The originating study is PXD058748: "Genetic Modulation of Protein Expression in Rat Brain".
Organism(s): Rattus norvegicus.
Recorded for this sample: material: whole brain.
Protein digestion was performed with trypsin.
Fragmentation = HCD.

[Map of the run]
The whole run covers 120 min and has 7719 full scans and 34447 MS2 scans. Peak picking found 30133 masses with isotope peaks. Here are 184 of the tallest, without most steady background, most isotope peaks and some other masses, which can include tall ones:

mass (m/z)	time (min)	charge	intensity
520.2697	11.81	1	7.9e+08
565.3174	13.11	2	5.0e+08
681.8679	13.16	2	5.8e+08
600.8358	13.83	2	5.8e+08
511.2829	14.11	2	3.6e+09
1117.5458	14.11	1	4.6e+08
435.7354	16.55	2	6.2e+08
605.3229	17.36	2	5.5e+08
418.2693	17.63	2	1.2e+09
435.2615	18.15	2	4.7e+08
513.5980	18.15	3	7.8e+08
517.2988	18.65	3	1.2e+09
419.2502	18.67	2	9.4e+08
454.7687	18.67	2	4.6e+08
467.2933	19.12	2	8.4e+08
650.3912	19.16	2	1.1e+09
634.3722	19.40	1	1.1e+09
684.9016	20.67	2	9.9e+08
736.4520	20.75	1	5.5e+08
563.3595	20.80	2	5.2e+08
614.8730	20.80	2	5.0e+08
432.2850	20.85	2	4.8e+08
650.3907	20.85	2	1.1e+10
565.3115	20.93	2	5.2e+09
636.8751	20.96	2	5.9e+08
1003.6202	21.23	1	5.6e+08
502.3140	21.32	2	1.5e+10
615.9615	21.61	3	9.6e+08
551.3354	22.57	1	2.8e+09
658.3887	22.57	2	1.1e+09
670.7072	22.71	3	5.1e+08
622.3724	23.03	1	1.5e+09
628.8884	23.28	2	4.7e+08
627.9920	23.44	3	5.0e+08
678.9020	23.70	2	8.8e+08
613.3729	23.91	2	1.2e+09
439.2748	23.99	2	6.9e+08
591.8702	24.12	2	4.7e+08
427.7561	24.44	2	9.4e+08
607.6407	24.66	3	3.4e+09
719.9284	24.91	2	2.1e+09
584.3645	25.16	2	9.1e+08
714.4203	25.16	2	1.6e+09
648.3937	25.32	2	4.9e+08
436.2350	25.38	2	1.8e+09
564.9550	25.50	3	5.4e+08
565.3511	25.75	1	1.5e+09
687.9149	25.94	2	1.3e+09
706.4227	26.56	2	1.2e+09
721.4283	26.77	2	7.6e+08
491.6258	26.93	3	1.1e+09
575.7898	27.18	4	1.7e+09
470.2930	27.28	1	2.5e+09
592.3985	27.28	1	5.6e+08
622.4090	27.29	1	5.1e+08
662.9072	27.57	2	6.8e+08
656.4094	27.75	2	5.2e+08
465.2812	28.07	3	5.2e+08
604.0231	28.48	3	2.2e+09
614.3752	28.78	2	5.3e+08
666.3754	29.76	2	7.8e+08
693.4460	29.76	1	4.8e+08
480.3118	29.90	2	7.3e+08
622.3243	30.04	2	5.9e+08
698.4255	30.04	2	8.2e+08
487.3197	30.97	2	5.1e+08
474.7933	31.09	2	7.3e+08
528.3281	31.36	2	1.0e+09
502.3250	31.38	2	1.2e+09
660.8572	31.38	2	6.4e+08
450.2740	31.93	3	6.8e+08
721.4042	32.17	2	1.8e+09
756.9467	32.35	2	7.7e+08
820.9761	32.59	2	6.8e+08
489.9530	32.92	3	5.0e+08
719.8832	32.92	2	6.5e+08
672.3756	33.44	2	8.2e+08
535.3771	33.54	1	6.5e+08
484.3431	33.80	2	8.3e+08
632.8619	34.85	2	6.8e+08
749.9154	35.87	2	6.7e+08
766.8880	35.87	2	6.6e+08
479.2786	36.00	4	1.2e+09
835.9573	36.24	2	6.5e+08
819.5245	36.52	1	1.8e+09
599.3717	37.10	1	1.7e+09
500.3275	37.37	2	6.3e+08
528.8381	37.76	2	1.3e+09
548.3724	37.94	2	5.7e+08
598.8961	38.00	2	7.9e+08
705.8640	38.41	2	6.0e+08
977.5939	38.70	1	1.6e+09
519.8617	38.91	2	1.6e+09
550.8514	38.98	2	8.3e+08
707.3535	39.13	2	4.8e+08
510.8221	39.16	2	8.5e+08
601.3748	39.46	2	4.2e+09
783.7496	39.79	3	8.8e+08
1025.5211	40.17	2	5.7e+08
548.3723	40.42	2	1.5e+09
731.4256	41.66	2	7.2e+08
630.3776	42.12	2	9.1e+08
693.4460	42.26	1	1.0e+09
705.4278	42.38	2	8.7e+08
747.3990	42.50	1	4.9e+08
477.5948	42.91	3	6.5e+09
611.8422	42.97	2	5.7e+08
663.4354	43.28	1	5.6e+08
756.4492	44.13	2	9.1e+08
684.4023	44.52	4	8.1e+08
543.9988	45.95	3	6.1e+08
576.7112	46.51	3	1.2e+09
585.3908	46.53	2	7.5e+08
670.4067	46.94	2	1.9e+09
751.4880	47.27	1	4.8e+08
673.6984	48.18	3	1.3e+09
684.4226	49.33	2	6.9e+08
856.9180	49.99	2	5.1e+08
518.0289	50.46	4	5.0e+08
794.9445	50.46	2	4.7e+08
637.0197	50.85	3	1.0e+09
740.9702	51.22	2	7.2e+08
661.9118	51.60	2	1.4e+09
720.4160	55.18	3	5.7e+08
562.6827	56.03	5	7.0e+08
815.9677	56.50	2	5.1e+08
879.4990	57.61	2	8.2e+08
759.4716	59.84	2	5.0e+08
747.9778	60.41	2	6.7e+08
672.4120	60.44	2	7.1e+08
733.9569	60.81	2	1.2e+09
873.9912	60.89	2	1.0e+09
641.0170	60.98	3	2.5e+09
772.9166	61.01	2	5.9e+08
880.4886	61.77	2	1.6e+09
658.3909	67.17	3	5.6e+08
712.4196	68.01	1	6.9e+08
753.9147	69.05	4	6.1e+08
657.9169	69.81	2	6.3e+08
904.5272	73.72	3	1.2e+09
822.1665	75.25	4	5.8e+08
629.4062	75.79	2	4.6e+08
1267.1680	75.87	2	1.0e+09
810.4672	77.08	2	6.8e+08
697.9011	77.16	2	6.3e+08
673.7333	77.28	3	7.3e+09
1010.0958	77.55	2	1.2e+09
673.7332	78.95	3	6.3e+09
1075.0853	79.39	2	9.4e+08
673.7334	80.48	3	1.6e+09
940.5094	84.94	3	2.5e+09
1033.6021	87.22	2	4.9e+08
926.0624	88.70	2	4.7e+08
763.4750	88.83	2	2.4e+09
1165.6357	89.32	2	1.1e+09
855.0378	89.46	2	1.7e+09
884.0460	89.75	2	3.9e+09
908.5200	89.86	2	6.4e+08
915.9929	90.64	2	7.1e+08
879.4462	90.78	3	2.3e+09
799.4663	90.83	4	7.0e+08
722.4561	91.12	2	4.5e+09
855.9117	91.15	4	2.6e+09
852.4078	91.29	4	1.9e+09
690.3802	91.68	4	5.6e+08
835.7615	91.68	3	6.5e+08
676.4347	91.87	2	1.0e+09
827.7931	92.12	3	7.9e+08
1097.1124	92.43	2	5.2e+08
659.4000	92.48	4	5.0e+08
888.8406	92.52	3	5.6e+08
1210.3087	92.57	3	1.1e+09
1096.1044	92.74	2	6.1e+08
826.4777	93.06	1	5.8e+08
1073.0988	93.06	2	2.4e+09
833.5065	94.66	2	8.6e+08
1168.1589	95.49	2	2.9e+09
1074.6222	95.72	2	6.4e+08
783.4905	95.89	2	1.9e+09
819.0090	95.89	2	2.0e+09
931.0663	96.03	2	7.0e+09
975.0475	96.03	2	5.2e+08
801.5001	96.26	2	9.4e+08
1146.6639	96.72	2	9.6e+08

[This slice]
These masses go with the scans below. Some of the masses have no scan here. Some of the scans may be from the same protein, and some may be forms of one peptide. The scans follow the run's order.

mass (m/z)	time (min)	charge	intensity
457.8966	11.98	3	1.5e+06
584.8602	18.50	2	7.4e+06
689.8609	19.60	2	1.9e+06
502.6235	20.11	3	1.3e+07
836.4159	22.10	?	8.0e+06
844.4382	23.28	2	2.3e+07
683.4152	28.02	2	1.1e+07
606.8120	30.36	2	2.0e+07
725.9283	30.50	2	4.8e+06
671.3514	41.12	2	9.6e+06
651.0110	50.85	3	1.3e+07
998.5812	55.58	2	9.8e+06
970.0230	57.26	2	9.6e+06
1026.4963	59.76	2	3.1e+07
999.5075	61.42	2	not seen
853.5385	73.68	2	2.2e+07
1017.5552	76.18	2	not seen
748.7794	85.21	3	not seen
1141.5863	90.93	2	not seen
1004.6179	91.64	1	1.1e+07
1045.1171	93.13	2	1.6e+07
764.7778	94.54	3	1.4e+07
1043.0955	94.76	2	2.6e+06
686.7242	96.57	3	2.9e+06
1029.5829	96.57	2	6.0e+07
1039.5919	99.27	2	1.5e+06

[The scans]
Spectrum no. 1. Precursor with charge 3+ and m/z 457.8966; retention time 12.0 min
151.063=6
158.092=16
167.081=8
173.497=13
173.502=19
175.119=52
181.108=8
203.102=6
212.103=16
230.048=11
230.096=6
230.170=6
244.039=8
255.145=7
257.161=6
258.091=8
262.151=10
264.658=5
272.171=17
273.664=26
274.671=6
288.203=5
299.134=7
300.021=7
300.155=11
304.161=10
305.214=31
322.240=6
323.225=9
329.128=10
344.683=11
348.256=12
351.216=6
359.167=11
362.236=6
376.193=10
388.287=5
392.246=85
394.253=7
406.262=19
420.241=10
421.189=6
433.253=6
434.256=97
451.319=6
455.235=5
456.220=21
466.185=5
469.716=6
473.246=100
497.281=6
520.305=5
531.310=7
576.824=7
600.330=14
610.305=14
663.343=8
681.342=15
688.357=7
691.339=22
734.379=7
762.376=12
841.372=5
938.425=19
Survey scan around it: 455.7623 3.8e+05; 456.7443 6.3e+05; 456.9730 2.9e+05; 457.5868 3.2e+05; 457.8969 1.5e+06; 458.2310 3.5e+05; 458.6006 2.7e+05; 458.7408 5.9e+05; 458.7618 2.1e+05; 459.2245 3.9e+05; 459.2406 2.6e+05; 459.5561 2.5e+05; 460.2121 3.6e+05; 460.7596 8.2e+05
Sequence: (tmtpro)-EPC(cam)AHPNSR (confidence 99%)
Peak assignments: y1-NH3 = 158.092 | y1 = 175.119 | internal PN = 212.103 | internal PC(cam)-CO = 230.096 | internal PC(cam) = 258.091 | y2 = 262.151 | internal PNS = 299.134 | cleaved tag = 305.214 | internal PC(cam)A = 329.128 | y3-NH3 = 359.167 | y3 = 376.193 | a1 = 406.262 | y7^2 = 421.189 | b1 = 434.256 | y4-H2O = 455.235 | y4-NH3 = 456.220 | internal PC(cam)AH = 466.185 | y8^2 = 469.716 | y4 = 473.246 | b2 = 531.310 | y5 = 610.305 | a3 = 663.343 | y6 = 681.342 | b3 = 691.339 | a4 = 734.379 | b4 = 762.376 | y7 = 841.372 | y8 = 938.425

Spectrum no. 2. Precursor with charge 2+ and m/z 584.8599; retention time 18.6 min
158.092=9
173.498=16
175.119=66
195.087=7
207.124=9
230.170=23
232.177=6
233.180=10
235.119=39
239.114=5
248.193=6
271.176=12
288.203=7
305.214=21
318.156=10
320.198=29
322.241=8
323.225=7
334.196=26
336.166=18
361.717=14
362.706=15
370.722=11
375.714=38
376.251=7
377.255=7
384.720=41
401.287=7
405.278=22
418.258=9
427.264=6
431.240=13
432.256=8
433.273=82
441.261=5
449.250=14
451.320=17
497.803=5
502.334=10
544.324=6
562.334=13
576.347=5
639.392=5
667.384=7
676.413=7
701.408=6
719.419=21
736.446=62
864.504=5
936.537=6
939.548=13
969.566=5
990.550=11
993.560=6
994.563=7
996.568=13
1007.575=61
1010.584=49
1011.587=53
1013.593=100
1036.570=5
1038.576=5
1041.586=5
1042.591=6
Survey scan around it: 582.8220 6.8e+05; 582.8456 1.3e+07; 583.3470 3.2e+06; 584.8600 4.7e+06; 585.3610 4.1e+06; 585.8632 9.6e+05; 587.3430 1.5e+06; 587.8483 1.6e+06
Sequence: (tmtpro)-QPHTILR (confidence 99%)
Peak assignments: y1-NH3 = 158.092 | y1 = 175.119 | y2-NH3 = 271.176 | y2 = 288.203 | cleaved tag = 305.214 | internal PHT-H2O = 318.156 | y5^2 = 320.198 | internal PHT = 336.166 | b4-H2O^2 = 375.714 | b4^2 = 384.720 | y3 = 401.287 | a1 = 405.278 | b5-H2O^2 = 432.256 | b1 = 433.273 | b5^2 = 441.261 | internal PHTI = 449.250 | b6^2 = 497.803 | y4 = 502.334 | internal PHTIL = 562.334 | precursor-NH3^2 = 576.347 | y5 = 639.392 | b3 = 667.384 | y6-NH3 = 719.419 | y6 = 736.446

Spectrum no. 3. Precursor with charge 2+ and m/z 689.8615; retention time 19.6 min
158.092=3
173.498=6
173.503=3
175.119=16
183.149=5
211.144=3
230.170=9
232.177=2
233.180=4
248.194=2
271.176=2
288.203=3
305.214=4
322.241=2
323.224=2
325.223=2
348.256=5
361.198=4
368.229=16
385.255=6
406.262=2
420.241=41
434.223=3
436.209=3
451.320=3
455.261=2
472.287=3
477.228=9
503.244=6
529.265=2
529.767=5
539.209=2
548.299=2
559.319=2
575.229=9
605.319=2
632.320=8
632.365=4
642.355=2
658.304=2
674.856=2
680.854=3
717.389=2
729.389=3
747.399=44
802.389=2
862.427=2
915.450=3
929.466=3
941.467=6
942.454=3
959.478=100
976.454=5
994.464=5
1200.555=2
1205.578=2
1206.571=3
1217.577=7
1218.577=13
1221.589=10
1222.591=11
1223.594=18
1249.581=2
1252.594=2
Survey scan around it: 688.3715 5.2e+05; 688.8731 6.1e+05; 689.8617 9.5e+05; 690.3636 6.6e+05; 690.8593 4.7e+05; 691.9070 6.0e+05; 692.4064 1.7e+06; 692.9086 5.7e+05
Sequence: (tmtpro)-DPDSTSSPIR (confidence 99%)
Peak assignments: y1-NH3 = 158.092 | y1 = 175.119 | internal PI-CO = 183.149 | internal PI = 211.144 | y2-NH3 = 271.176 | y2 = 288.203 | cleaved tag = 305.214 | y3-NH3 = 368.229 | y3 = 385.255 | b1 = 420.241 | y4-NH3 = 455.261 | y4 = 472.287 | y5 = 559.319 | internal PDSTSS = 575.229 | b3 = 632.320 | y6-H2O = 642.355 | precursor-H2O^2 = 680.854 | y7-H2O = 729.389 | y7 = 747.399 | b5-H2O = 802.389 | y8 = 862.427 | y9-H2O = 941.467 | y9-NH3 = 942.454 | y9 = 959.478 | b7-H2O = 976.454 | b7 = 994.464

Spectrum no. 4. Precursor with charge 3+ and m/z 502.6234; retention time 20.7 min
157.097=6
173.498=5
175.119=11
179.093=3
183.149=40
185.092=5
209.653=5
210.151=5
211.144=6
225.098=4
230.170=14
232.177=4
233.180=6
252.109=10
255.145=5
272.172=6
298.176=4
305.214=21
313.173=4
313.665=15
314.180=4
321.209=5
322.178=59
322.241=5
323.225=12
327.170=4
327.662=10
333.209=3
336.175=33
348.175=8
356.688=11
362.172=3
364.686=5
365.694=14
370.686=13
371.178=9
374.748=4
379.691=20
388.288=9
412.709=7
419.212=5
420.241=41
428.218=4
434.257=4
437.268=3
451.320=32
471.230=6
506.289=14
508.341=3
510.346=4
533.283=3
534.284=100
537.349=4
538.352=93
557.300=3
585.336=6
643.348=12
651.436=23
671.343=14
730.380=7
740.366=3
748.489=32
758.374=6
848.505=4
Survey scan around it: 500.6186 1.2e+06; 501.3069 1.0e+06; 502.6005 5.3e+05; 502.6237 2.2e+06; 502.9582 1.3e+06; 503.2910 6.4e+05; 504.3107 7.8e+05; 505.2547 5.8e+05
Sequence: (tmtpro)-HDGGSPSIK(tmtpro) (confidence 90%); or (tmtpro)-HDGGSPISK(tmtpro) (confidence 5%)
The order of two neighbouring residues is in doubt.
Peak assignments under the best match: internal PSI = 298.176 | cleaved tag = 305.214 | b4-H2O^2 = 327.170 | b4^2 = 336.175 | b5-H2O^2 = 370.686 | y4^2 = 374.748 | b5^2 = 379.691 | b6-H2O^2 = 419.212 | b6^2 = 428.218 | y1 = 451.320 | b2 = 557.300 | a4 = 643.348 | y3 = 651.436 | b4 = 671.343 | a5 = 730.380 | b5-H2O = 740.366 | y4 = 748.489 | b5 = 758.374

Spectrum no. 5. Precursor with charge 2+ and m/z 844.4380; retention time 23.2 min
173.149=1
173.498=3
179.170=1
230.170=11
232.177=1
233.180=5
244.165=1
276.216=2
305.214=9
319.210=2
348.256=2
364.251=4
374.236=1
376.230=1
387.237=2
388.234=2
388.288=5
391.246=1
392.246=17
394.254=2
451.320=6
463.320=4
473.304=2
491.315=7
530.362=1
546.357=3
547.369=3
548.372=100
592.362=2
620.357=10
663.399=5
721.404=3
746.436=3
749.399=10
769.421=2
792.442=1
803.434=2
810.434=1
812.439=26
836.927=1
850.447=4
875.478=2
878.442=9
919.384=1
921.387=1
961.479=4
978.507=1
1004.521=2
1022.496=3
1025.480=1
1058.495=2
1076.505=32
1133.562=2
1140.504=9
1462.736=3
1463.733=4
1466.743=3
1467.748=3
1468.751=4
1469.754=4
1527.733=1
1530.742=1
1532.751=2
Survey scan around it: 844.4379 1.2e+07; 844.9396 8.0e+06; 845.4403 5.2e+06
Sequence: (tmtpro)-SVEEEM(ox)DPK(tmtpro) (confidence 99%)
Peak assignments: cleaved tag = 305.214 | a1 = 364.251 | b1 = 392.246 | y1 = 451.320 | a2 = 463.320 | b2-H2O = 473.304 | b2 = 491.315 | y2-H2O = 530.362 | y2 = 548.372 | a3 = 592.362 | b3 = 620.357 | y3 = 663.399 | a4 = 721.404 | y4-CH4SO = 746.436 | b4 = 749.399 | y4 = 810.434 | precursor-CH4SO^2 = 812.439 | a5 = 850.447 | y5-CH4SO = 875.478 | b5 = 878.442 | b6-CH4SO = 961.479 | y6-CH4SO = 1004.521 | b6 = 1025.480 | b7-CH4SO = 1076.505 | y7-CH4SO = 1133.562 | b7 = 1140.504

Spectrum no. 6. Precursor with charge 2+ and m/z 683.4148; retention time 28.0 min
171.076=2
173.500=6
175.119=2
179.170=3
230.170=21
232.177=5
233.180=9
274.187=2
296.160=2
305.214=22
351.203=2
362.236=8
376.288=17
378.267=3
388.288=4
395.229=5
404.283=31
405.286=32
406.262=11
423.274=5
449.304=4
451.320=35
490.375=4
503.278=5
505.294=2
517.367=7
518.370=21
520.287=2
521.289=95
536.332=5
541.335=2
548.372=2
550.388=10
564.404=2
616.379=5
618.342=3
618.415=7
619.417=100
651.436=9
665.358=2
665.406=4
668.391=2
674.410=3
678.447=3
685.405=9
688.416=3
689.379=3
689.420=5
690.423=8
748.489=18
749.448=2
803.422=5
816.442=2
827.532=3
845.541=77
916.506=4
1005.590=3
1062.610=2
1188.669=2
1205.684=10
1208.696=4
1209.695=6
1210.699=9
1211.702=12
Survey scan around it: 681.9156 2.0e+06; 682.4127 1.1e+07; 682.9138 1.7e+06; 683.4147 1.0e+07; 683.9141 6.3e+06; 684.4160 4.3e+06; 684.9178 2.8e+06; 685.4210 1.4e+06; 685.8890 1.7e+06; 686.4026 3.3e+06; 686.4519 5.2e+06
Sequence: (tmtpro)-TDPPTVK(tmtpro) (confidence 99%)
Peak assignments: internal PPT = 296.160 | cleaved tag = 305.214 | a1 = 378.267 | internal PPTV = 395.229 | b1 = 406.262 | y5^2 = 423.274 | y1 = 451.320 | b2-H2O = 503.278 | b2 = 521.289 | y2 = 550.388 | b3 = 618.342 | y3 = 651.436 | precursor-H2O^2 = 674.410 | y4 = 748.489 | b5 = 816.442 | y5-H2O = 827.532 | y5 = 845.541

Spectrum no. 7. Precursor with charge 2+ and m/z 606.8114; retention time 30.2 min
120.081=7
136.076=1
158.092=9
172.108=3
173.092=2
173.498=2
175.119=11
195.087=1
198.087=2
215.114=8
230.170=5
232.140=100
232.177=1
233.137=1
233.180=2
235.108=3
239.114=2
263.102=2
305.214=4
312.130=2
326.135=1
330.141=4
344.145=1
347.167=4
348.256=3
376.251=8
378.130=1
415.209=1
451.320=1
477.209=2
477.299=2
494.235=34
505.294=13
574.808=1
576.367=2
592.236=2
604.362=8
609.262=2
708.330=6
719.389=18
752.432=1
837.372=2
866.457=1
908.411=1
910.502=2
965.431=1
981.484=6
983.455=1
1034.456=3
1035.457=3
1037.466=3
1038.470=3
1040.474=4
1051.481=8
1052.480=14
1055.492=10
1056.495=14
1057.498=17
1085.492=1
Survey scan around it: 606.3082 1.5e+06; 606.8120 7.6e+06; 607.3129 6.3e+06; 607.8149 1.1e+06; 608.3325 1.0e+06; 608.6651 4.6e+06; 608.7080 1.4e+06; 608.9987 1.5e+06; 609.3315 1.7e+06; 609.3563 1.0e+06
Sequence: (tmtpro)-AEVDFDGR (confidence 99%)
Peak assignments: F immonium = 120.081 | y1-NH3 = 158.092 | y1 = 175.119 | y2-NH3 = 215.114 | y2 = 232.140 | internal DF-CO = 235.108 | internal DF = 263.102 | cleaved tag = 305.214 | internal EVD-H2O = 326.135 | y3-NH3 = 330.141 | internal EVD = 344.145 | y3 = 347.167 | a1 = 348.256 | b1 = 376.251 | internal DFD = 378.130 | y4-NH3 = 477.209 | a2 = 477.299 | y4 = 494.235 | b2 = 505.294 | a3 = 576.367 | y5-NH3 = 592.236 | b3 = 604.362 | y5 = 609.262 | y6 = 708.330 | b4 = 719.389 | y7 = 837.372 | b5 = 866.457 | b6 = 981.484

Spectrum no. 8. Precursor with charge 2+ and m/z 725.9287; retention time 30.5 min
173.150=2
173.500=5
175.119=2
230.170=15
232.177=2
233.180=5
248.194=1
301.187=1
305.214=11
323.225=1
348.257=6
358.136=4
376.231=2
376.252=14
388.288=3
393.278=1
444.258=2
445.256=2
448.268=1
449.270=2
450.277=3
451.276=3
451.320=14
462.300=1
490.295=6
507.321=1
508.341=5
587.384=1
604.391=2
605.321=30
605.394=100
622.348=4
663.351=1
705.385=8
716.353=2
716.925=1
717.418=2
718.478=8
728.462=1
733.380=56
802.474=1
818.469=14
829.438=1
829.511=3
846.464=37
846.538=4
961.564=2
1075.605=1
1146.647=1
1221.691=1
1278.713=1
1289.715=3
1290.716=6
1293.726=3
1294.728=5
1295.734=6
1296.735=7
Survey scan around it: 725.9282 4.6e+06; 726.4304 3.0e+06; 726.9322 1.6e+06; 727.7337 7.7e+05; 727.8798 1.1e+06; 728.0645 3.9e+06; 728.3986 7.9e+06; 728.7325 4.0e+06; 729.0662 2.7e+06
Sequence: (tmtpro)-ANDQIPGK(tmtpro) (confidence 99%)
Peak assignments: cleaved tag = 305.214 | a1 = 348.257 | internal NDQ = 358.136 | b1 = 376.252 | y1 = 451.320 | a2 = 462.300 | b2 = 490.295 | y2 = 508.341 | y3-H2O = 587.384 | b3 = 605.321 | y3 = 605.394 | a4 = 705.385 | b4-NH3 = 716.353 | precursor-H2O^2 = 716.925 | precursor-NH3^2 = 717.418 | y4 = 718.478 | b4 = 733.380 | a5 = 818.469 | b5-NH3 = 829.438 | y5-NH3 = 829.511 | b5 = 846.464 | y5 = 846.538 | y6 = 961.564 | y7 = 1075.605

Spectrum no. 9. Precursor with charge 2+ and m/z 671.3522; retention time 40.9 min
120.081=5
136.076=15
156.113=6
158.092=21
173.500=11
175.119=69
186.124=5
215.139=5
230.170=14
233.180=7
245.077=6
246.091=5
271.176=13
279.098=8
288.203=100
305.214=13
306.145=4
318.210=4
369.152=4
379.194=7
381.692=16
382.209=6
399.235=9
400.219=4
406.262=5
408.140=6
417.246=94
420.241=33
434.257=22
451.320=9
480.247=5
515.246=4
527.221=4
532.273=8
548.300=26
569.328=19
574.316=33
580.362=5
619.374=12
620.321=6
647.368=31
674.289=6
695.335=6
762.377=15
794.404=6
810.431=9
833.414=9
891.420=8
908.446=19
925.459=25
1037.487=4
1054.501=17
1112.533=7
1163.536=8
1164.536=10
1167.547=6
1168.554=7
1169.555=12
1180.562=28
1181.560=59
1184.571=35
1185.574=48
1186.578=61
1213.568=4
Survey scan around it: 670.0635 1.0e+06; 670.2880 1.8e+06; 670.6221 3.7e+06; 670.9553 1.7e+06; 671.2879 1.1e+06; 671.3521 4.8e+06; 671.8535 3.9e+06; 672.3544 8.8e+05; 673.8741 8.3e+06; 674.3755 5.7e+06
Sequence: (tmtpro)-ENVYDELR (confidence 99%)
Peak assignments: Y immonium = 136.076 | y1-NH3 = 158.092 | y1 = 175.119 | internal DE = 245.077 | y2-NH3 = 271.176 | internal YD = 279.098 | y2 = 288.203 | cleaved tag = 305.214 | y3-H2O = 399.235 | y3-NH3 = 400.219 | a1 = 406.262 | internal YDE = 408.140 | y3 = 417.246 | b1 = 434.257 | y4-NH3 = 515.246 | y4 = 532.273 | b2 = 548.300 | a3 = 619.374 | b3 = 647.368 | y5 = 695.335 | y6 = 794.404 | b4 = 810.431 | y7-NH3 = 891.420 | y7 = 908.446 | b5 = 925.459 | b6 = 1054.501

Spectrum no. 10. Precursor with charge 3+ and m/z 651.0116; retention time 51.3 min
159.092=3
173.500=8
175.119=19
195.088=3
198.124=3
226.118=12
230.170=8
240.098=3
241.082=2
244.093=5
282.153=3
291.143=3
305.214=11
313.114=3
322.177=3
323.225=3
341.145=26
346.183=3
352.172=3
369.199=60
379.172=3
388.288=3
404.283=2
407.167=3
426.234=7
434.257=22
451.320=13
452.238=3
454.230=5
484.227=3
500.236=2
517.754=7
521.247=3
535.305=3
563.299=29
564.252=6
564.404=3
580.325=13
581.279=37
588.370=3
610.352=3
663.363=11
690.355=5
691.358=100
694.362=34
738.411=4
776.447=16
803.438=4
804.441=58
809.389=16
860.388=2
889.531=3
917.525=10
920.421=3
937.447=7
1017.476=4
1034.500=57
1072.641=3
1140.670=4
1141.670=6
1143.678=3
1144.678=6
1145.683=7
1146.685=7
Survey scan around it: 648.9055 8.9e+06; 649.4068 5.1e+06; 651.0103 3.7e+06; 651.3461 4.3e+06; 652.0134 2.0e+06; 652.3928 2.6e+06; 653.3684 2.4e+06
Sequence: (tmtpro)-EEQLIPQDIPDGHR (confidence 99%)
Peak assignments: y1 = 175.119 | internal GH = 195.088 | internal PQ-CO = 198.124 | internal PQ = 226.118 | internal QD = 244.093 | y5^2 = 291.143 | cleaved tag = 305.214 | internal PQD = 341.145 | y3-NH3 = 352.172 | y3 = 369.199 | internal PDGH = 407.167 | b1 = 434.257 | internal IPQD = 454.230 | y4 = 484.227 | y9^2 = 517.754 | a2 = 535.305 | b2 = 563.299 | y5-NH3 = 564.252 | y5 = 581.279 | a3 = 663.363 | b3 = 691.358 | y6 = 694.362 | a4 = 776.447 | b4 = 804.441 | y7 = 809.389 | a5 = 889.531 | b5 = 917.525 | y8-NH3 = 920.421 | y8 = 937.447 | y9-NH3 = 1017.476 | y9 = 1034.500

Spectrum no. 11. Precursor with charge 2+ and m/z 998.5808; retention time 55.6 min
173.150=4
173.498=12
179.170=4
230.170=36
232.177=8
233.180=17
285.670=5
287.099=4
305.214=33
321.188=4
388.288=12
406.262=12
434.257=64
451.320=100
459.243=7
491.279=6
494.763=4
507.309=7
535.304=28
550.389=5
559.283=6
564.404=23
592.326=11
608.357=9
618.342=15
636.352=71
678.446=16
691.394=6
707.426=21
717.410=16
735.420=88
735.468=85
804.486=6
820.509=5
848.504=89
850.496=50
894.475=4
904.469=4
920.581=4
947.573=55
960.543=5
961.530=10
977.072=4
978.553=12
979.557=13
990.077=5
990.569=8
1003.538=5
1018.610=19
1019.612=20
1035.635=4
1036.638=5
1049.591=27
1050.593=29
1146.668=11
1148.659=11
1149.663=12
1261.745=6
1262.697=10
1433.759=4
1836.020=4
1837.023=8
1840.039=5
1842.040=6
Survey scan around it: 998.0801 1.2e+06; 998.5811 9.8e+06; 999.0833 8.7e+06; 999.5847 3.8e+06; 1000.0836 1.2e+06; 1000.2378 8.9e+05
Sequence: (tmtpro)-ETTVLVAQDGNIK(tmtpro) (confidence 99%)
Peak assignments: internal DGN = 287.099 | cleaved tag = 305.214 | a1 = 406.262 | b1 = 434.257 | y1 = 451.320 | a2 = 507.309 | b2 = 535.304 | y2 = 564.404 | a3 = 608.357 | b3-H2O = 618.342 | b3 = 636.352 | y3 = 678.446 | a4 = 707.426 | b4-H2O = 717.410 | b4 = 735.420 | y4 = 735.468 | a5 = 820.509 | b5 = 848.504 | y5 = 850.496 | b6 = 947.573 | y6-H2O = 960.543 | y6-NH3 = 961.530 | y6 = 978.553 | y6 iso1 = 979.557 | precursor-NH3^2 = 990.077 | b7 = 1018.610 | b7 iso1 = 1019.612 | y7 = 1049.591 | y7 iso1 = 1050.593 | b8 = 1146.668 | y8 = 1148.659 | y8 iso1 = 1149.663 | y9 = 1261.745

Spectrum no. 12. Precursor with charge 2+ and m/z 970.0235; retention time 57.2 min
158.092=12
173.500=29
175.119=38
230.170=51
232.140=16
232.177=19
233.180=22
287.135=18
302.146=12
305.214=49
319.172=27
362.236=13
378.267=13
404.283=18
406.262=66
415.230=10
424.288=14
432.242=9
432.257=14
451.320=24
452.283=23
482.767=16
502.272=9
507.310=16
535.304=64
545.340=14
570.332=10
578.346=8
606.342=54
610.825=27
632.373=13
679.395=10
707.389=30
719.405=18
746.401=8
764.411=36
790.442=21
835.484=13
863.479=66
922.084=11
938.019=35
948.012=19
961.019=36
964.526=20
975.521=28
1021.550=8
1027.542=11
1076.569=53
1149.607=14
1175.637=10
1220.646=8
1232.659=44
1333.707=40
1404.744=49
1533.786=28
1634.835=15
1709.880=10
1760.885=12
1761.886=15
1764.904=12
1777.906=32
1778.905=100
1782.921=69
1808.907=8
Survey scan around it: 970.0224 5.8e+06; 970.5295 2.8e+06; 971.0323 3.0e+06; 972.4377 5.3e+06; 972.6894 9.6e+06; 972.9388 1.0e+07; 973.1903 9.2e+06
Sequence: (tmtpro)-TEATGVTGQASSLLSGR (confidence 99%)
Peak assignments: y1-NH3 = 158.092 | y1 = 175.119 | y2 = 232.140 | internal TGQ = 287.135 | y3-NH3 = 302.146 | cleaved tag = 305.214 | y3 = 319.172 | a1 = 378.267 | b1 = 406.262 | y4-NH3 = 415.230 | y4 = 432.257 | a2 = 507.310 | b2 = 535.304 | y5 = 545.340 | a3 = 578.346 | b3 = 606.342 | y6 = 632.373 | a4 = 679.395 | b4 = 707.389 | y7 = 719.405 | b5-H2O = 746.401 | b5 = 764.411 | y8 = 790.442 | a6 = 835.484 | b6 = 863.479 | precursor-H2O^2 = 961.019 | b7 = 964.526 | y10 = 975.521 | b8 = 1021.550 | y11 = 1076.569 | b9 = 1149.607 | y12 = 1175.637 | b10 = 1220.646 | y13 = 1232.659 | y14 = 1333.707 | y15 = 1404.744 | y16 = 1533.786

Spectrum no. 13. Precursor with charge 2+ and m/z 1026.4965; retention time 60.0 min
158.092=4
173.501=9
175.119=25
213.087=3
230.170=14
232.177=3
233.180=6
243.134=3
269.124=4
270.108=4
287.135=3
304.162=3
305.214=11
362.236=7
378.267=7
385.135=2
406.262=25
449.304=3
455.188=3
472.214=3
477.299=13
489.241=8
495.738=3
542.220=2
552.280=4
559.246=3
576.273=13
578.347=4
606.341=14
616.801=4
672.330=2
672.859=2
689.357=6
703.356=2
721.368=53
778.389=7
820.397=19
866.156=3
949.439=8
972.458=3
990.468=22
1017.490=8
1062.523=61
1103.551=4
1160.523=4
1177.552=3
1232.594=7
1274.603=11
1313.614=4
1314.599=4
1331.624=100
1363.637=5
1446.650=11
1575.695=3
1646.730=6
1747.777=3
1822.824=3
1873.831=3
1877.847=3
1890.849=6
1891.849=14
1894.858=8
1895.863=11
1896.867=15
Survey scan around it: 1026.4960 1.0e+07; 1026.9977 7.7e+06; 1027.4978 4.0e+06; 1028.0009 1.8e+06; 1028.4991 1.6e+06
Sequence: (tmtpro)-TAEDGPDLEMLSGQER (confidence 99%)
Peak assignments: y1-NH3 = 158.092 | y1 = 175.119 | internal PD = 213.087 | internal LE = 243.134 | internal DGP = 270.108 | y2-NH3 = 287.135 | y2 = 304.162 | cleaved tag = 305.214 | a1 = 378.267 | internal DGPD = 385.135 | b1 = 406.262 | a2 = 449.304 | y4-NH3 = 472.214 | b2 = 477.299 | y4 = 489.241 | y5-NH3 = 559.246 | y5 = 576.273 | a3 = 578.347 | b3 = 606.341 | y6-NH3 = 672.330 | y6 = 689.357 | b4-H2O = 703.356 | b4 = 721.368 | b5 = 778.389 | y7 = 820.397 | y8 = 949.439 | b7-H2O = 972.458 | b7 = 990.468 | precursor-H2O^2 = 1017.490 | y9 = 1062.523 | b8 = 1103.551 | y10-NH3 = 1160.523 | y10 = 1177.552 | b9 = 1232.594 | y11 = 1274.603 | y12-H2O = 1313.614 | y12-NH3 = 1314.599 | y12 = 1331.624 | b10 = 1363.637 | y13 = 1446.650 | y14 = 1575.695 | y15 = 1646.730

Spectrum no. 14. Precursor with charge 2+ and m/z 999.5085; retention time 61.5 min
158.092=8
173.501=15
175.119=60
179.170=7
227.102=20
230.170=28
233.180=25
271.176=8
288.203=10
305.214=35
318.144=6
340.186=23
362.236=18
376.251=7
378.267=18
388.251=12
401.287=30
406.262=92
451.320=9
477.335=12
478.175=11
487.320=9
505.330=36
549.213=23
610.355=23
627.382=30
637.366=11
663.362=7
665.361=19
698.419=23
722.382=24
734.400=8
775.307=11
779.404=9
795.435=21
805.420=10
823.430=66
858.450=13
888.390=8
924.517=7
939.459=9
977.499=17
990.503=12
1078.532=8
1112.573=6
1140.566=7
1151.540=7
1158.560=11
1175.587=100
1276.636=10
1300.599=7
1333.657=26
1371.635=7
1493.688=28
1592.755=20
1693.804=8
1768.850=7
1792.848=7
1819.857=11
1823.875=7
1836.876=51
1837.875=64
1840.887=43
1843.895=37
Sequence: (tmtpro)-TVC(cam)GTPGYC(cam)APEILR (confidence 99%)
Peak assignments: y1-NH3 = 158.092 | y1 = 175.119 | internal PE = 227.102 | y2-NH3 = 271.176 | y2 = 288.203 | cleaved tag = 305.214 | internal PGY = 318.144 | internal PEI = 340.186 | a1 = 378.267 | y3 = 401.287 | b1 = 406.262 | a2 = 477.335 | internal PGYC(cam) = 478.175 | b2-H2O = 487.320 | b2 = 505.330 | internal PGYC(cam)A = 549.213 | y5-NH3 = 610.355 | y5 = 627.382 | a3 = 637.366 | b3 = 665.361 | y6 = 698.419 | b4 = 722.382 | a5 = 795.435 | b5-H2O = 805.420 | b5 = 823.430 | y7 = 858.450 | b7 = 977.499 | precursor-H2O^2 = 990.503 | y9 = 1078.532 | a8 = 1112.573 | b8 = 1140.566 | y10-NH3 = 1158.560 | y10 = 1175.587 | y11 = 1276.636 | b9 = 1300.599 | y12 = 1333.657 | b10 = 1371.635 | y13 = 1493.688 | y14 = 1592.755

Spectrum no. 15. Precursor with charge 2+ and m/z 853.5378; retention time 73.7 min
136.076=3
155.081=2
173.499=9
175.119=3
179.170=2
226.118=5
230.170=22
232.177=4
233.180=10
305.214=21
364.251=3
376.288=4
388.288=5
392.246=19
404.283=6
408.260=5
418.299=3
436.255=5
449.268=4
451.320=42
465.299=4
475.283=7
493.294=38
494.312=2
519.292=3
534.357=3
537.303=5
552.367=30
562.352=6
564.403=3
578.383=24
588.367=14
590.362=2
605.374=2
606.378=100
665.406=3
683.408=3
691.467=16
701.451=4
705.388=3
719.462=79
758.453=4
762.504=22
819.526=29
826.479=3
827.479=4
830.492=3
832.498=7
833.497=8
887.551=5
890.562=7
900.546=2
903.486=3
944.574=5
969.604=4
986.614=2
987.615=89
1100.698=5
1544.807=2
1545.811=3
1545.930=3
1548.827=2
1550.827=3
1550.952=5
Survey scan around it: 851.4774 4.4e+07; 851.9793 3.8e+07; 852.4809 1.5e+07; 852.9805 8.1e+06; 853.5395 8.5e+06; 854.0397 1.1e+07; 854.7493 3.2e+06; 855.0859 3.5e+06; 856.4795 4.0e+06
Sequence: (tmtpro)-STLIPAGPITK(tmtpro) (confidence 99%)
Peak assignments: internal GP = 155.081 | internal PAG = 226.118 | cleaved tag = 305.214 | a1 = 364.251 | b1 = 392.246 | internal PAGPI = 436.255 | y1 = 451.320 | a2 = 465.299 | b2-H2O = 475.283 | b2 = 493.294 | y7^2 = 494.312 | y2-H2O = 534.357 | internal PAGPIT = 537.303 | y2 = 552.367 | a3 = 578.383 | b3-H2O = 588.367 | b3 = 606.378 | a4 = 691.467 | b4-H2O = 701.451 | b4 = 719.462 | y4 = 762.504 | y5 = 819.526 | b6 = 887.551 | y6 = 890.562 | b7 = 944.574 | y7-H2O = 969.604 | y7 = 987.615 | y8 = 1100.698

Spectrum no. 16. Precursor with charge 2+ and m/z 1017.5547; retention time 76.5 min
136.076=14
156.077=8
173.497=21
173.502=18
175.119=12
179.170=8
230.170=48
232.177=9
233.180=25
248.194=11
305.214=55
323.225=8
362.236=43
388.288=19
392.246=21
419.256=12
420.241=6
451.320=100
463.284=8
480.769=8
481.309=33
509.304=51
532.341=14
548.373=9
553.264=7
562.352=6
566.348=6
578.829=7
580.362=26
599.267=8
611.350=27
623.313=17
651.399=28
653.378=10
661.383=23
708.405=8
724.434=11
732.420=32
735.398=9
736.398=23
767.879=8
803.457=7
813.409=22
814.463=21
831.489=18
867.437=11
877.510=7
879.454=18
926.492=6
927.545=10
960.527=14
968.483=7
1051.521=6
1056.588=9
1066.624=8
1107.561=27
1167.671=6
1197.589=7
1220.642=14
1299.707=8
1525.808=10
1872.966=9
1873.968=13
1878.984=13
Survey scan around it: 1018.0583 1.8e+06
Sequence: (tmtpro)-SAC(cam)LMTTQLIC(cam)K(tmtpro) (confidence 99%)
Peak assignments: cleaved tag = 305.214 | b1 = 392.246 | y1 = 451.320 | b2 = 463.284 | y2 = 611.350 | b3 = 623.313 | a4 = 708.405 | y3 = 724.434 | b4 = 736.398 | b5 = 867.437 | b6 = 968.483 | b7-H2O = 1051.521 | y6 = 1066.624 | y7 = 1167.671 | b8 = 1197.589

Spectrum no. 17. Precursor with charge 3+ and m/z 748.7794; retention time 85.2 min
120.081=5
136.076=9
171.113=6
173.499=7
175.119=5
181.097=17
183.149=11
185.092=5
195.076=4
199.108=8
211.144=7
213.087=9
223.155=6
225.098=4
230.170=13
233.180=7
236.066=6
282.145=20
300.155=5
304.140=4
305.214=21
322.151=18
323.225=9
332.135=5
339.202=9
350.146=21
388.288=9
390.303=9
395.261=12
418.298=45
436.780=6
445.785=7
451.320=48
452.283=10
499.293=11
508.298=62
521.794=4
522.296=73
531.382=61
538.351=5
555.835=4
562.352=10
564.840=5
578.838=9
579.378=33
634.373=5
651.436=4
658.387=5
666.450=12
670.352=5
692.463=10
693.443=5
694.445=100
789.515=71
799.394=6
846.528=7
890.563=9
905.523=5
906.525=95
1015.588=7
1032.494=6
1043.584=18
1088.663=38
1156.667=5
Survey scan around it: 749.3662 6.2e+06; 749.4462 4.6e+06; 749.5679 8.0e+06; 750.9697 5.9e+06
Sequence: (tmtpro)-LLYPDHIPTTPLQK(tmtpro) (confidence 99%)
Peak assignments: Y immonium = 136.076 | internal PT-CO = 171.113 | internal PT-H2O = 181.097 | internal IP-CO = 183.149 | internal PD-CO = 185.092 | internal PT = 199.108 | internal IP = 211.144 | internal PD = 213.087 | internal PTT-H2O = 282.145 | internal PTT = 300.155 | cleaved tag = 305.214 | internal PLQ = 339.202 | internal PDH = 350.146 | a1 = 390.303 | y4^2 = 395.261 | b1 = 418.298 | y5-H2O^2 = 436.780 | y5^2 = 445.785 | y1 = 451.320 | b6^2 = 522.296 | b2 = 531.382 | y2-NH3 = 562.352 | b7^2 = 578.838 | y2 = 579.378 | a3 = 666.450 | y3 = 692.463 | b3 = 694.445 | y4 = 789.515 | y5 = 890.563 | b5 = 906.525 | a6 = 1015.588 | b6 = 1043.584 | y7 = 1088.663 | b7 = 1156.667

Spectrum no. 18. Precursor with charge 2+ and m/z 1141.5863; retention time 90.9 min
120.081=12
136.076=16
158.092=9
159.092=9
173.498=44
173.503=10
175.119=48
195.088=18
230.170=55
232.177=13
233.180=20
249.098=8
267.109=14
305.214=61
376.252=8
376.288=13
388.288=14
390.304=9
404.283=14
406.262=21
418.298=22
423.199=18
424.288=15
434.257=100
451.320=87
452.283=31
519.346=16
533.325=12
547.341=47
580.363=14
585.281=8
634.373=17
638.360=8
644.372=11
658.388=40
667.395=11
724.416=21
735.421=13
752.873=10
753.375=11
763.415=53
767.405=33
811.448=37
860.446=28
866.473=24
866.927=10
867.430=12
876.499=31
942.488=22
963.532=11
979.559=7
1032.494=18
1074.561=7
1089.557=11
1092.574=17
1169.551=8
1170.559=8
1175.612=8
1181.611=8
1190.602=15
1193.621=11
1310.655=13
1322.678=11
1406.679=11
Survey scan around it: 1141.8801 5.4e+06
Sequence: (tmtpro)-EISELSETFMSGSEK(tmtpro) (confidence 99%)
Peak assignments: F immonium = 120.081 | cleaved tag = 305.214 | a1 = 406.262 | b1 = 434.257 | y1 = 451.320 | a2 = 519.346 | b2 = 547.341 | y2 = 580.363 | b3 = 634.373 | y3 = 667.395 | y4 = 724.416 | a4 = 735.421 | b4 = 763.415 | y5 = 811.448 | b5 = 876.499 | y6 = 942.488 | b6 = 963.532 | b7-H2O = 1074.561 | y7 = 1089.557 | b7 = 1092.574 | b8-H2O = 1175.612 | y8 = 1190.602 | b8 = 1193.621 | b9-H2O = 1322.678 | y10 = 1406.679
Probable co-eluting peptide: (tmtpro)-FWEVISDEHGIDPTGTYHGDSDLQLER, 3+, precursor 1140.88. Ions: y1 = 175.119 | b2 = 638.360 | y5 = 658.388 | b3 = 767.405 | y7 = 860.446 | b4 = 866.473 | b5 = 979.559 | y9 = 1032.494 | y10 = 1169.551 | b7 = 1181.611 | b8 = 1310.655

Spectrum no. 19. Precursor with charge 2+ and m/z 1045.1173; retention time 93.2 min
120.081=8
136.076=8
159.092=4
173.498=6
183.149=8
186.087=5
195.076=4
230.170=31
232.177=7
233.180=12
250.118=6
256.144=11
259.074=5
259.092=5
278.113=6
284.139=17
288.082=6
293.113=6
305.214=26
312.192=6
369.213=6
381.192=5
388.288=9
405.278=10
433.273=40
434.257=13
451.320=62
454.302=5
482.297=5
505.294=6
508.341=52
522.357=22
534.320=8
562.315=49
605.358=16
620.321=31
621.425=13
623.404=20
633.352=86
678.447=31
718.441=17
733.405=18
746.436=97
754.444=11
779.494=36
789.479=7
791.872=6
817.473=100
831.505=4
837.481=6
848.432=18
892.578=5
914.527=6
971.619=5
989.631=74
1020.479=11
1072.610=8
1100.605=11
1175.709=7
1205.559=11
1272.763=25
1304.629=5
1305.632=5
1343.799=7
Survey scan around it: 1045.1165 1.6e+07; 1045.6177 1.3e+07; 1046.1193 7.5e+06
Sequence: (tmtpro)-QEALAPWPITGLGK(tmtpro) (confidence 99%)
Peak assignments: W immonium = 159.092 | internal PW-CO = 256.144 | internal PW = 284.139 | cleaved tag = 305.214 | internal PIT = 312.192 | internal PITG = 369.213 | internal PWP = 381.192 | a1 = 405.278 | b1 = 433.273 | y1 = 451.320 | internal PITGL = 482.297 | y2 = 508.341 | a2 = 534.320 | b2 = 562.315 | a3 = 605.358 | y3 = 621.425 | b3 = 633.352 | y4 = 678.447 | a4 = 718.441 | b4 = 746.436 | y5 = 779.494 | a5 = 789.479 | b5 = 817.473 | y6 = 892.578 | b6 = 914.527 | y7-H2O = 971.619 | y7 = 989.631 | a7 = 1072.610 | b7 = 1100.605 | y8 = 1175.709 | y9 = 1272.763 | y10 = 1343.799

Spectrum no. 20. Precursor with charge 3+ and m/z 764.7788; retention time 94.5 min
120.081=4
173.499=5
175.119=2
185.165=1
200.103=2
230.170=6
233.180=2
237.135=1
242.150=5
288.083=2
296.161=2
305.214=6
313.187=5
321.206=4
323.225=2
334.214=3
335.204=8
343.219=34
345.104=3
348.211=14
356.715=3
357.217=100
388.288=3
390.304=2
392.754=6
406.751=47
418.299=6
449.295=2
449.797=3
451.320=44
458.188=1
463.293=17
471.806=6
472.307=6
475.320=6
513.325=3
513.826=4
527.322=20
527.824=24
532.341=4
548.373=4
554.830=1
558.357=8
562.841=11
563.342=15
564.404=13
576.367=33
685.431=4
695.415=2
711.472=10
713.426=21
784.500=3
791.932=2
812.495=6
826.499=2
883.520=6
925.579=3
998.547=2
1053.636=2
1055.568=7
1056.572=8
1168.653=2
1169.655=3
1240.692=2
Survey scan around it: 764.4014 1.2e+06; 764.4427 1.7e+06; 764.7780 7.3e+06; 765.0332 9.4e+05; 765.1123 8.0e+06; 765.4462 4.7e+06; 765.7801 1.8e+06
Sequence: (tmtpro)-LGTHVLQALGDGDFIK(tmtpro) (confidence 99%)
Peak assignments: F immonium = 120.081 | internal QA = 200.103 | internal HV = 237.135 | internal LQ = 242.150 | internal DGD = 288.083 | cleaved tag = 305.214 | internal LQA = 313.187 | internal GDGD = 345.104 | b4-H2O^2 = 348.211 | b4^2 = 357.217 | a1 = 390.304 | b5^2 = 406.751 | b1 = 418.299 | y1 = 451.320 | b6^2 = 463.293 | b2 = 475.320 | b7^2 = 527.322 | b7^2 iso1 = 527.824 | a3 = 548.373 | b3-H2O = 558.357 | b8^2 = 562.841 | y2 = 564.404 | b3 = 576.367 | a4 = 685.431 | b4-H2O = 695.415 | y3 = 711.472 | b4 = 713.426 | a5 = 784.500 | b5 = 812.495 | y4 = 826.499 | y5 = 883.520 | b6 = 925.579 | y6 = 998.547 | b7 = 1053.636 | y7 = 1055.568 | y7 iso1 = 1056.572 | y8 = 1168.653

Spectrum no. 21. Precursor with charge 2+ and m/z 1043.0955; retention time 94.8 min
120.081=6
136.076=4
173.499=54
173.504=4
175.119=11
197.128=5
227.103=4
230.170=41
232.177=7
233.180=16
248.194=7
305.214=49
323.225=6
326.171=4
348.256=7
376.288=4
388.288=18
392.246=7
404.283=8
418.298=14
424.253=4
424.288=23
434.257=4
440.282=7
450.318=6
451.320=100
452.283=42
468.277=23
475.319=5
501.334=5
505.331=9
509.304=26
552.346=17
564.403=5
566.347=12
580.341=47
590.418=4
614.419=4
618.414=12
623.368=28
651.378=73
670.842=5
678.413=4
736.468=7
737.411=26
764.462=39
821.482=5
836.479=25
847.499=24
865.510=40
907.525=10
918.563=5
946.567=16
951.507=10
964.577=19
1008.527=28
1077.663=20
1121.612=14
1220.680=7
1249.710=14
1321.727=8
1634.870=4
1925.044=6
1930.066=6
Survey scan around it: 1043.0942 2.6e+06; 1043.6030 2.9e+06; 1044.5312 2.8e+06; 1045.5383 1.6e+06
Sequence: (tmtpro)-FGAALTVLGDVNGDK(tmtpro) (confidence 99%)
Peak assignments: F immonium = 120.081 | cleaved tag = 305.214 | a1 = 424.288 | y1 = 451.320 | b1 = 452.283 | b2 = 509.304 | a3 = 552.346 | y2 = 566.347 | b3 = 580.341 | y3 = 623.368 | b4 = 651.378 | a5 = 736.468 | y4 = 737.411 | b5 = 764.462 | y5 = 836.479 | b6-H2O = 847.499 | b6 = 865.510 | b7-H2O = 946.567 | y6 = 951.507 | b7 = 964.577 | y7 = 1008.527 | b8 = 1077.663 | y8 = 1121.612 | y9 = 1220.680 | b10 = 1249.710 | y10 = 1321.727 | b14 = 1634.870

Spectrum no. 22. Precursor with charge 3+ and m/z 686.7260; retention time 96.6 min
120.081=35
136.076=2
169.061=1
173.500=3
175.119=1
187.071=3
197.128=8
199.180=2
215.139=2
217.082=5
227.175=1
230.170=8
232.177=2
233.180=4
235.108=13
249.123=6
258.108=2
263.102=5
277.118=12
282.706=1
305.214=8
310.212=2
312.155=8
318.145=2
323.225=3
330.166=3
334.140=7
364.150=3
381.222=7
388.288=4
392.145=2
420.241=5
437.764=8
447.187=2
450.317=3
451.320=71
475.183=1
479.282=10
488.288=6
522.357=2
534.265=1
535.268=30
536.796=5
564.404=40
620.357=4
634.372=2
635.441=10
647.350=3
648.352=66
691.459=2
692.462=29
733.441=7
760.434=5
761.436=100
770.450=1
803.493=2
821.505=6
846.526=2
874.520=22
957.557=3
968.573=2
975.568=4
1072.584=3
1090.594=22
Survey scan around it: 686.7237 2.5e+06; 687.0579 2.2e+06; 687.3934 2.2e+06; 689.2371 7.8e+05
Sequence: (tmtpro)-DDLLLTDFEGALK(tmtpro) (confidence 99%)
Peak assignments: F immonium = 120.081 | internal EG-H2O = 169.061 | internal EG = 187.071 | internal LT-H2O = 197.128 | internal LL-CO = 199.180 | internal LT = 215.139 | internal TD = 217.082 | internal LL = 227.175 | internal DF-CO = 235.108 | internal FE-CO = 249.123 | internal EGA = 258.108 | internal DF = 263.102 | internal FE = 277.118 | y2^2 = 282.706 | cleaved tag = 305.214 | internal LTD-H2O = 312.155 | internal LTD = 330.166 | internal FEG = 334.140 | internal TDF = 364.150 | internal DFE = 392.145 | b1 = 420.241 | y1 = 451.320 | b2 = 535.268 | y2 = 564.404 | a3 = 620.357 | y3 = 635.441 | b3 = 648.352 | y4 = 692.462 | a4 = 733.441 | b4 = 761.436 | y5-H2O = 803.493 | y5 = 821.505 | a5 = 846.526 | b5 = 874.520 | b6-H2O = 957.557 | y6 = 968.573 | b6 = 975.568 | b7-H2O = 1072.584 | b7 = 1090.594

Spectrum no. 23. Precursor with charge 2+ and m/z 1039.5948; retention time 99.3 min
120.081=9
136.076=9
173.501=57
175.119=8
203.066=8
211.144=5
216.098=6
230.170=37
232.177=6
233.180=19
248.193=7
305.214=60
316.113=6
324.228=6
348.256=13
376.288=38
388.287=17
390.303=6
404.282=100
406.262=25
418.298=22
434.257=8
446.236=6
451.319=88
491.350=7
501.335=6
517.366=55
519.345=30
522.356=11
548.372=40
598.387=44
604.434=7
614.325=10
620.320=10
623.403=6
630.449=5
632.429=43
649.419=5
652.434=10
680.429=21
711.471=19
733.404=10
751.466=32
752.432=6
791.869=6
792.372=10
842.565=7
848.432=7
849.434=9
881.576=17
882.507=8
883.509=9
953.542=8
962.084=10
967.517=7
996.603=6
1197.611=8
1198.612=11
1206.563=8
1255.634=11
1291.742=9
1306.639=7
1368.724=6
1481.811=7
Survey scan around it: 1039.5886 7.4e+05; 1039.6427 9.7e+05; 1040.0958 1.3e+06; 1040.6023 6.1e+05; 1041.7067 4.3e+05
Sequence: (tmtpro)-VIYAMAEDGLLFK(tmtpro) (confidence 99%)
Peak assignments: F immonium = 120.081 | Y immonium = 136.076 | cleaved tag = 305.214 | internal AED = 316.113 | a1 = 376.288 | b1 = 404.282 | y1 = 451.319 | b2 = 517.366 | y2 = 598.387 | a3 = 652.434 | b3 = 680.429 | y3 = 711.471 | b4 = 751.466 | y5 = 881.576 | b5 = 882.507 | b5 iso1 = 883.509 | b6 = 953.542 | y6 = 996.603 | b8 = 1197.611 | b8 iso1 = 1198.612

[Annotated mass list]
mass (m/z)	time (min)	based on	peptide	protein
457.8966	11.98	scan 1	(tmtpro)-EPC(cam)AHPNSR	Pck2
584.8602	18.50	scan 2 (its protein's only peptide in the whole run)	(tmtpro)-QPHTILR	Syngr1 (rests on one peptide)
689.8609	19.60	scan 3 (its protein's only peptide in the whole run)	(tmtpro)-DPDSTSSPIR	Cdh10 (rests on one peptide)
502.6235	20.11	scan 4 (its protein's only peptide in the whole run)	(tmtpro)-HDGGSPSIK(tmtpro)	Med1 (rests on one peptide)
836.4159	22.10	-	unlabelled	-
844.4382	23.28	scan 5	(tmtpro)-SVEEEM(ox)DPK(tmtpro)	Camk4
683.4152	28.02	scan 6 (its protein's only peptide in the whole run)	(tmtpro)-TDPPTVK(tmtpro)	Azgp1 (rests on one peptide)
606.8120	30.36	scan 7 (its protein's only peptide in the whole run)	(tmtpro)-AEVDFDGR	Slc30a9 (rests on one peptide)
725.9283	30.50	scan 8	(tmtpro)-ANDQIPGK(tmtpro)	Vcan
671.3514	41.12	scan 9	(tmtpro)-ENVYDELR	Smarca5
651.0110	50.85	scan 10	(tmtpro)-EEQLIPQDIPDGHR	Fam117b
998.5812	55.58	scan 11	(tmtpro)-ETTVLVAQDGNIK(tmtpro)	Vcan
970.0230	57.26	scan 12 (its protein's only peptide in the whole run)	(tmtpro)-TEATGVTGQASSLLSGR	Col18a1 (rests on one peptide)
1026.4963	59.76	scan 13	(tmtpro)-TAEDGPDLEMLSGQER	Fkbp8
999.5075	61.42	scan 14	(tmtpro)-TVC(cam)GTPGYC(cam)APEILR	Camk4
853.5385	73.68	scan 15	(tmtpro)-STLIPAGPITK(tmtpro)	Fam117b
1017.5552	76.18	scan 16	(tmtpro)-SAC(cam)LMTTQLIC(cam)K(tmtpro)	Dip2c
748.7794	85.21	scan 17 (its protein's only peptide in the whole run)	(tmtpro)-LLYPDHIPTTPLQK(tmtpro)	Coq4 (rests on one peptide)
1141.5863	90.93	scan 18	(tmtpro)-EISELSETFMSGSEK(tmtpro)	Gcc2
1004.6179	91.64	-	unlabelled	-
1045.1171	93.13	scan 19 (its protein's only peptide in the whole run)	(tmtpro)-QEALAPWPITGLGK(tmtpro)	Tmem245 (rests on one peptide)
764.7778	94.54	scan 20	(tmtpro)-LGTHVLQALGDGDFIK(tmtpro)	Pck2
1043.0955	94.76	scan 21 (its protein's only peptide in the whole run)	(tmtpro)-FGAALTVLGDVNGDK(tmtpro)	Itgam (rests on one peptide)
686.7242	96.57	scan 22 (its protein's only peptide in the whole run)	(tmtpro)-DDLLLTDFEGALK(tmtpro)	Rabgap1 (rests on one peptide)
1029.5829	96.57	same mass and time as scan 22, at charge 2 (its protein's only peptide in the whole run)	(tmtpro)-DDLLLTDFEGALK(tmtpro)	Rabgap1 (rests on one peptide)
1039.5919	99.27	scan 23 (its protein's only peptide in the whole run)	(tmtpro)-VIYAMAEDGLLFK(tmtpro)	Slc7a1 (rests on one peptide)

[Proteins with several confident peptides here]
- Scans 1 and 20: 2 peptides of Phosphoenolpyruvate carboxykinase [GTP], mitochondrial (Pck2, F1LQJ7). These scans cover residues 221-236 and 442-450 of its 667 residues.
- Scans 5 and 14: 2 peptides of Calcium/calmodulin-dependent protein kinase type IV (Camk4, P13234). These scans cover residues 196-210 and 443-451 of its 474 residues.
- Scans 8 and 11: 2 peptides of Versican core protein (Fragments) (Vcan, Q9ERB4). These scans cover residues 80-92 and 2281-2288 of its 2738 residues.
- Scans 10 and 15: 2 peptides of Family with sequence similarity 117, member B (Fam117b, F1M8D5). These scans cover residues 321-331 and 359-372 of its 584 residues.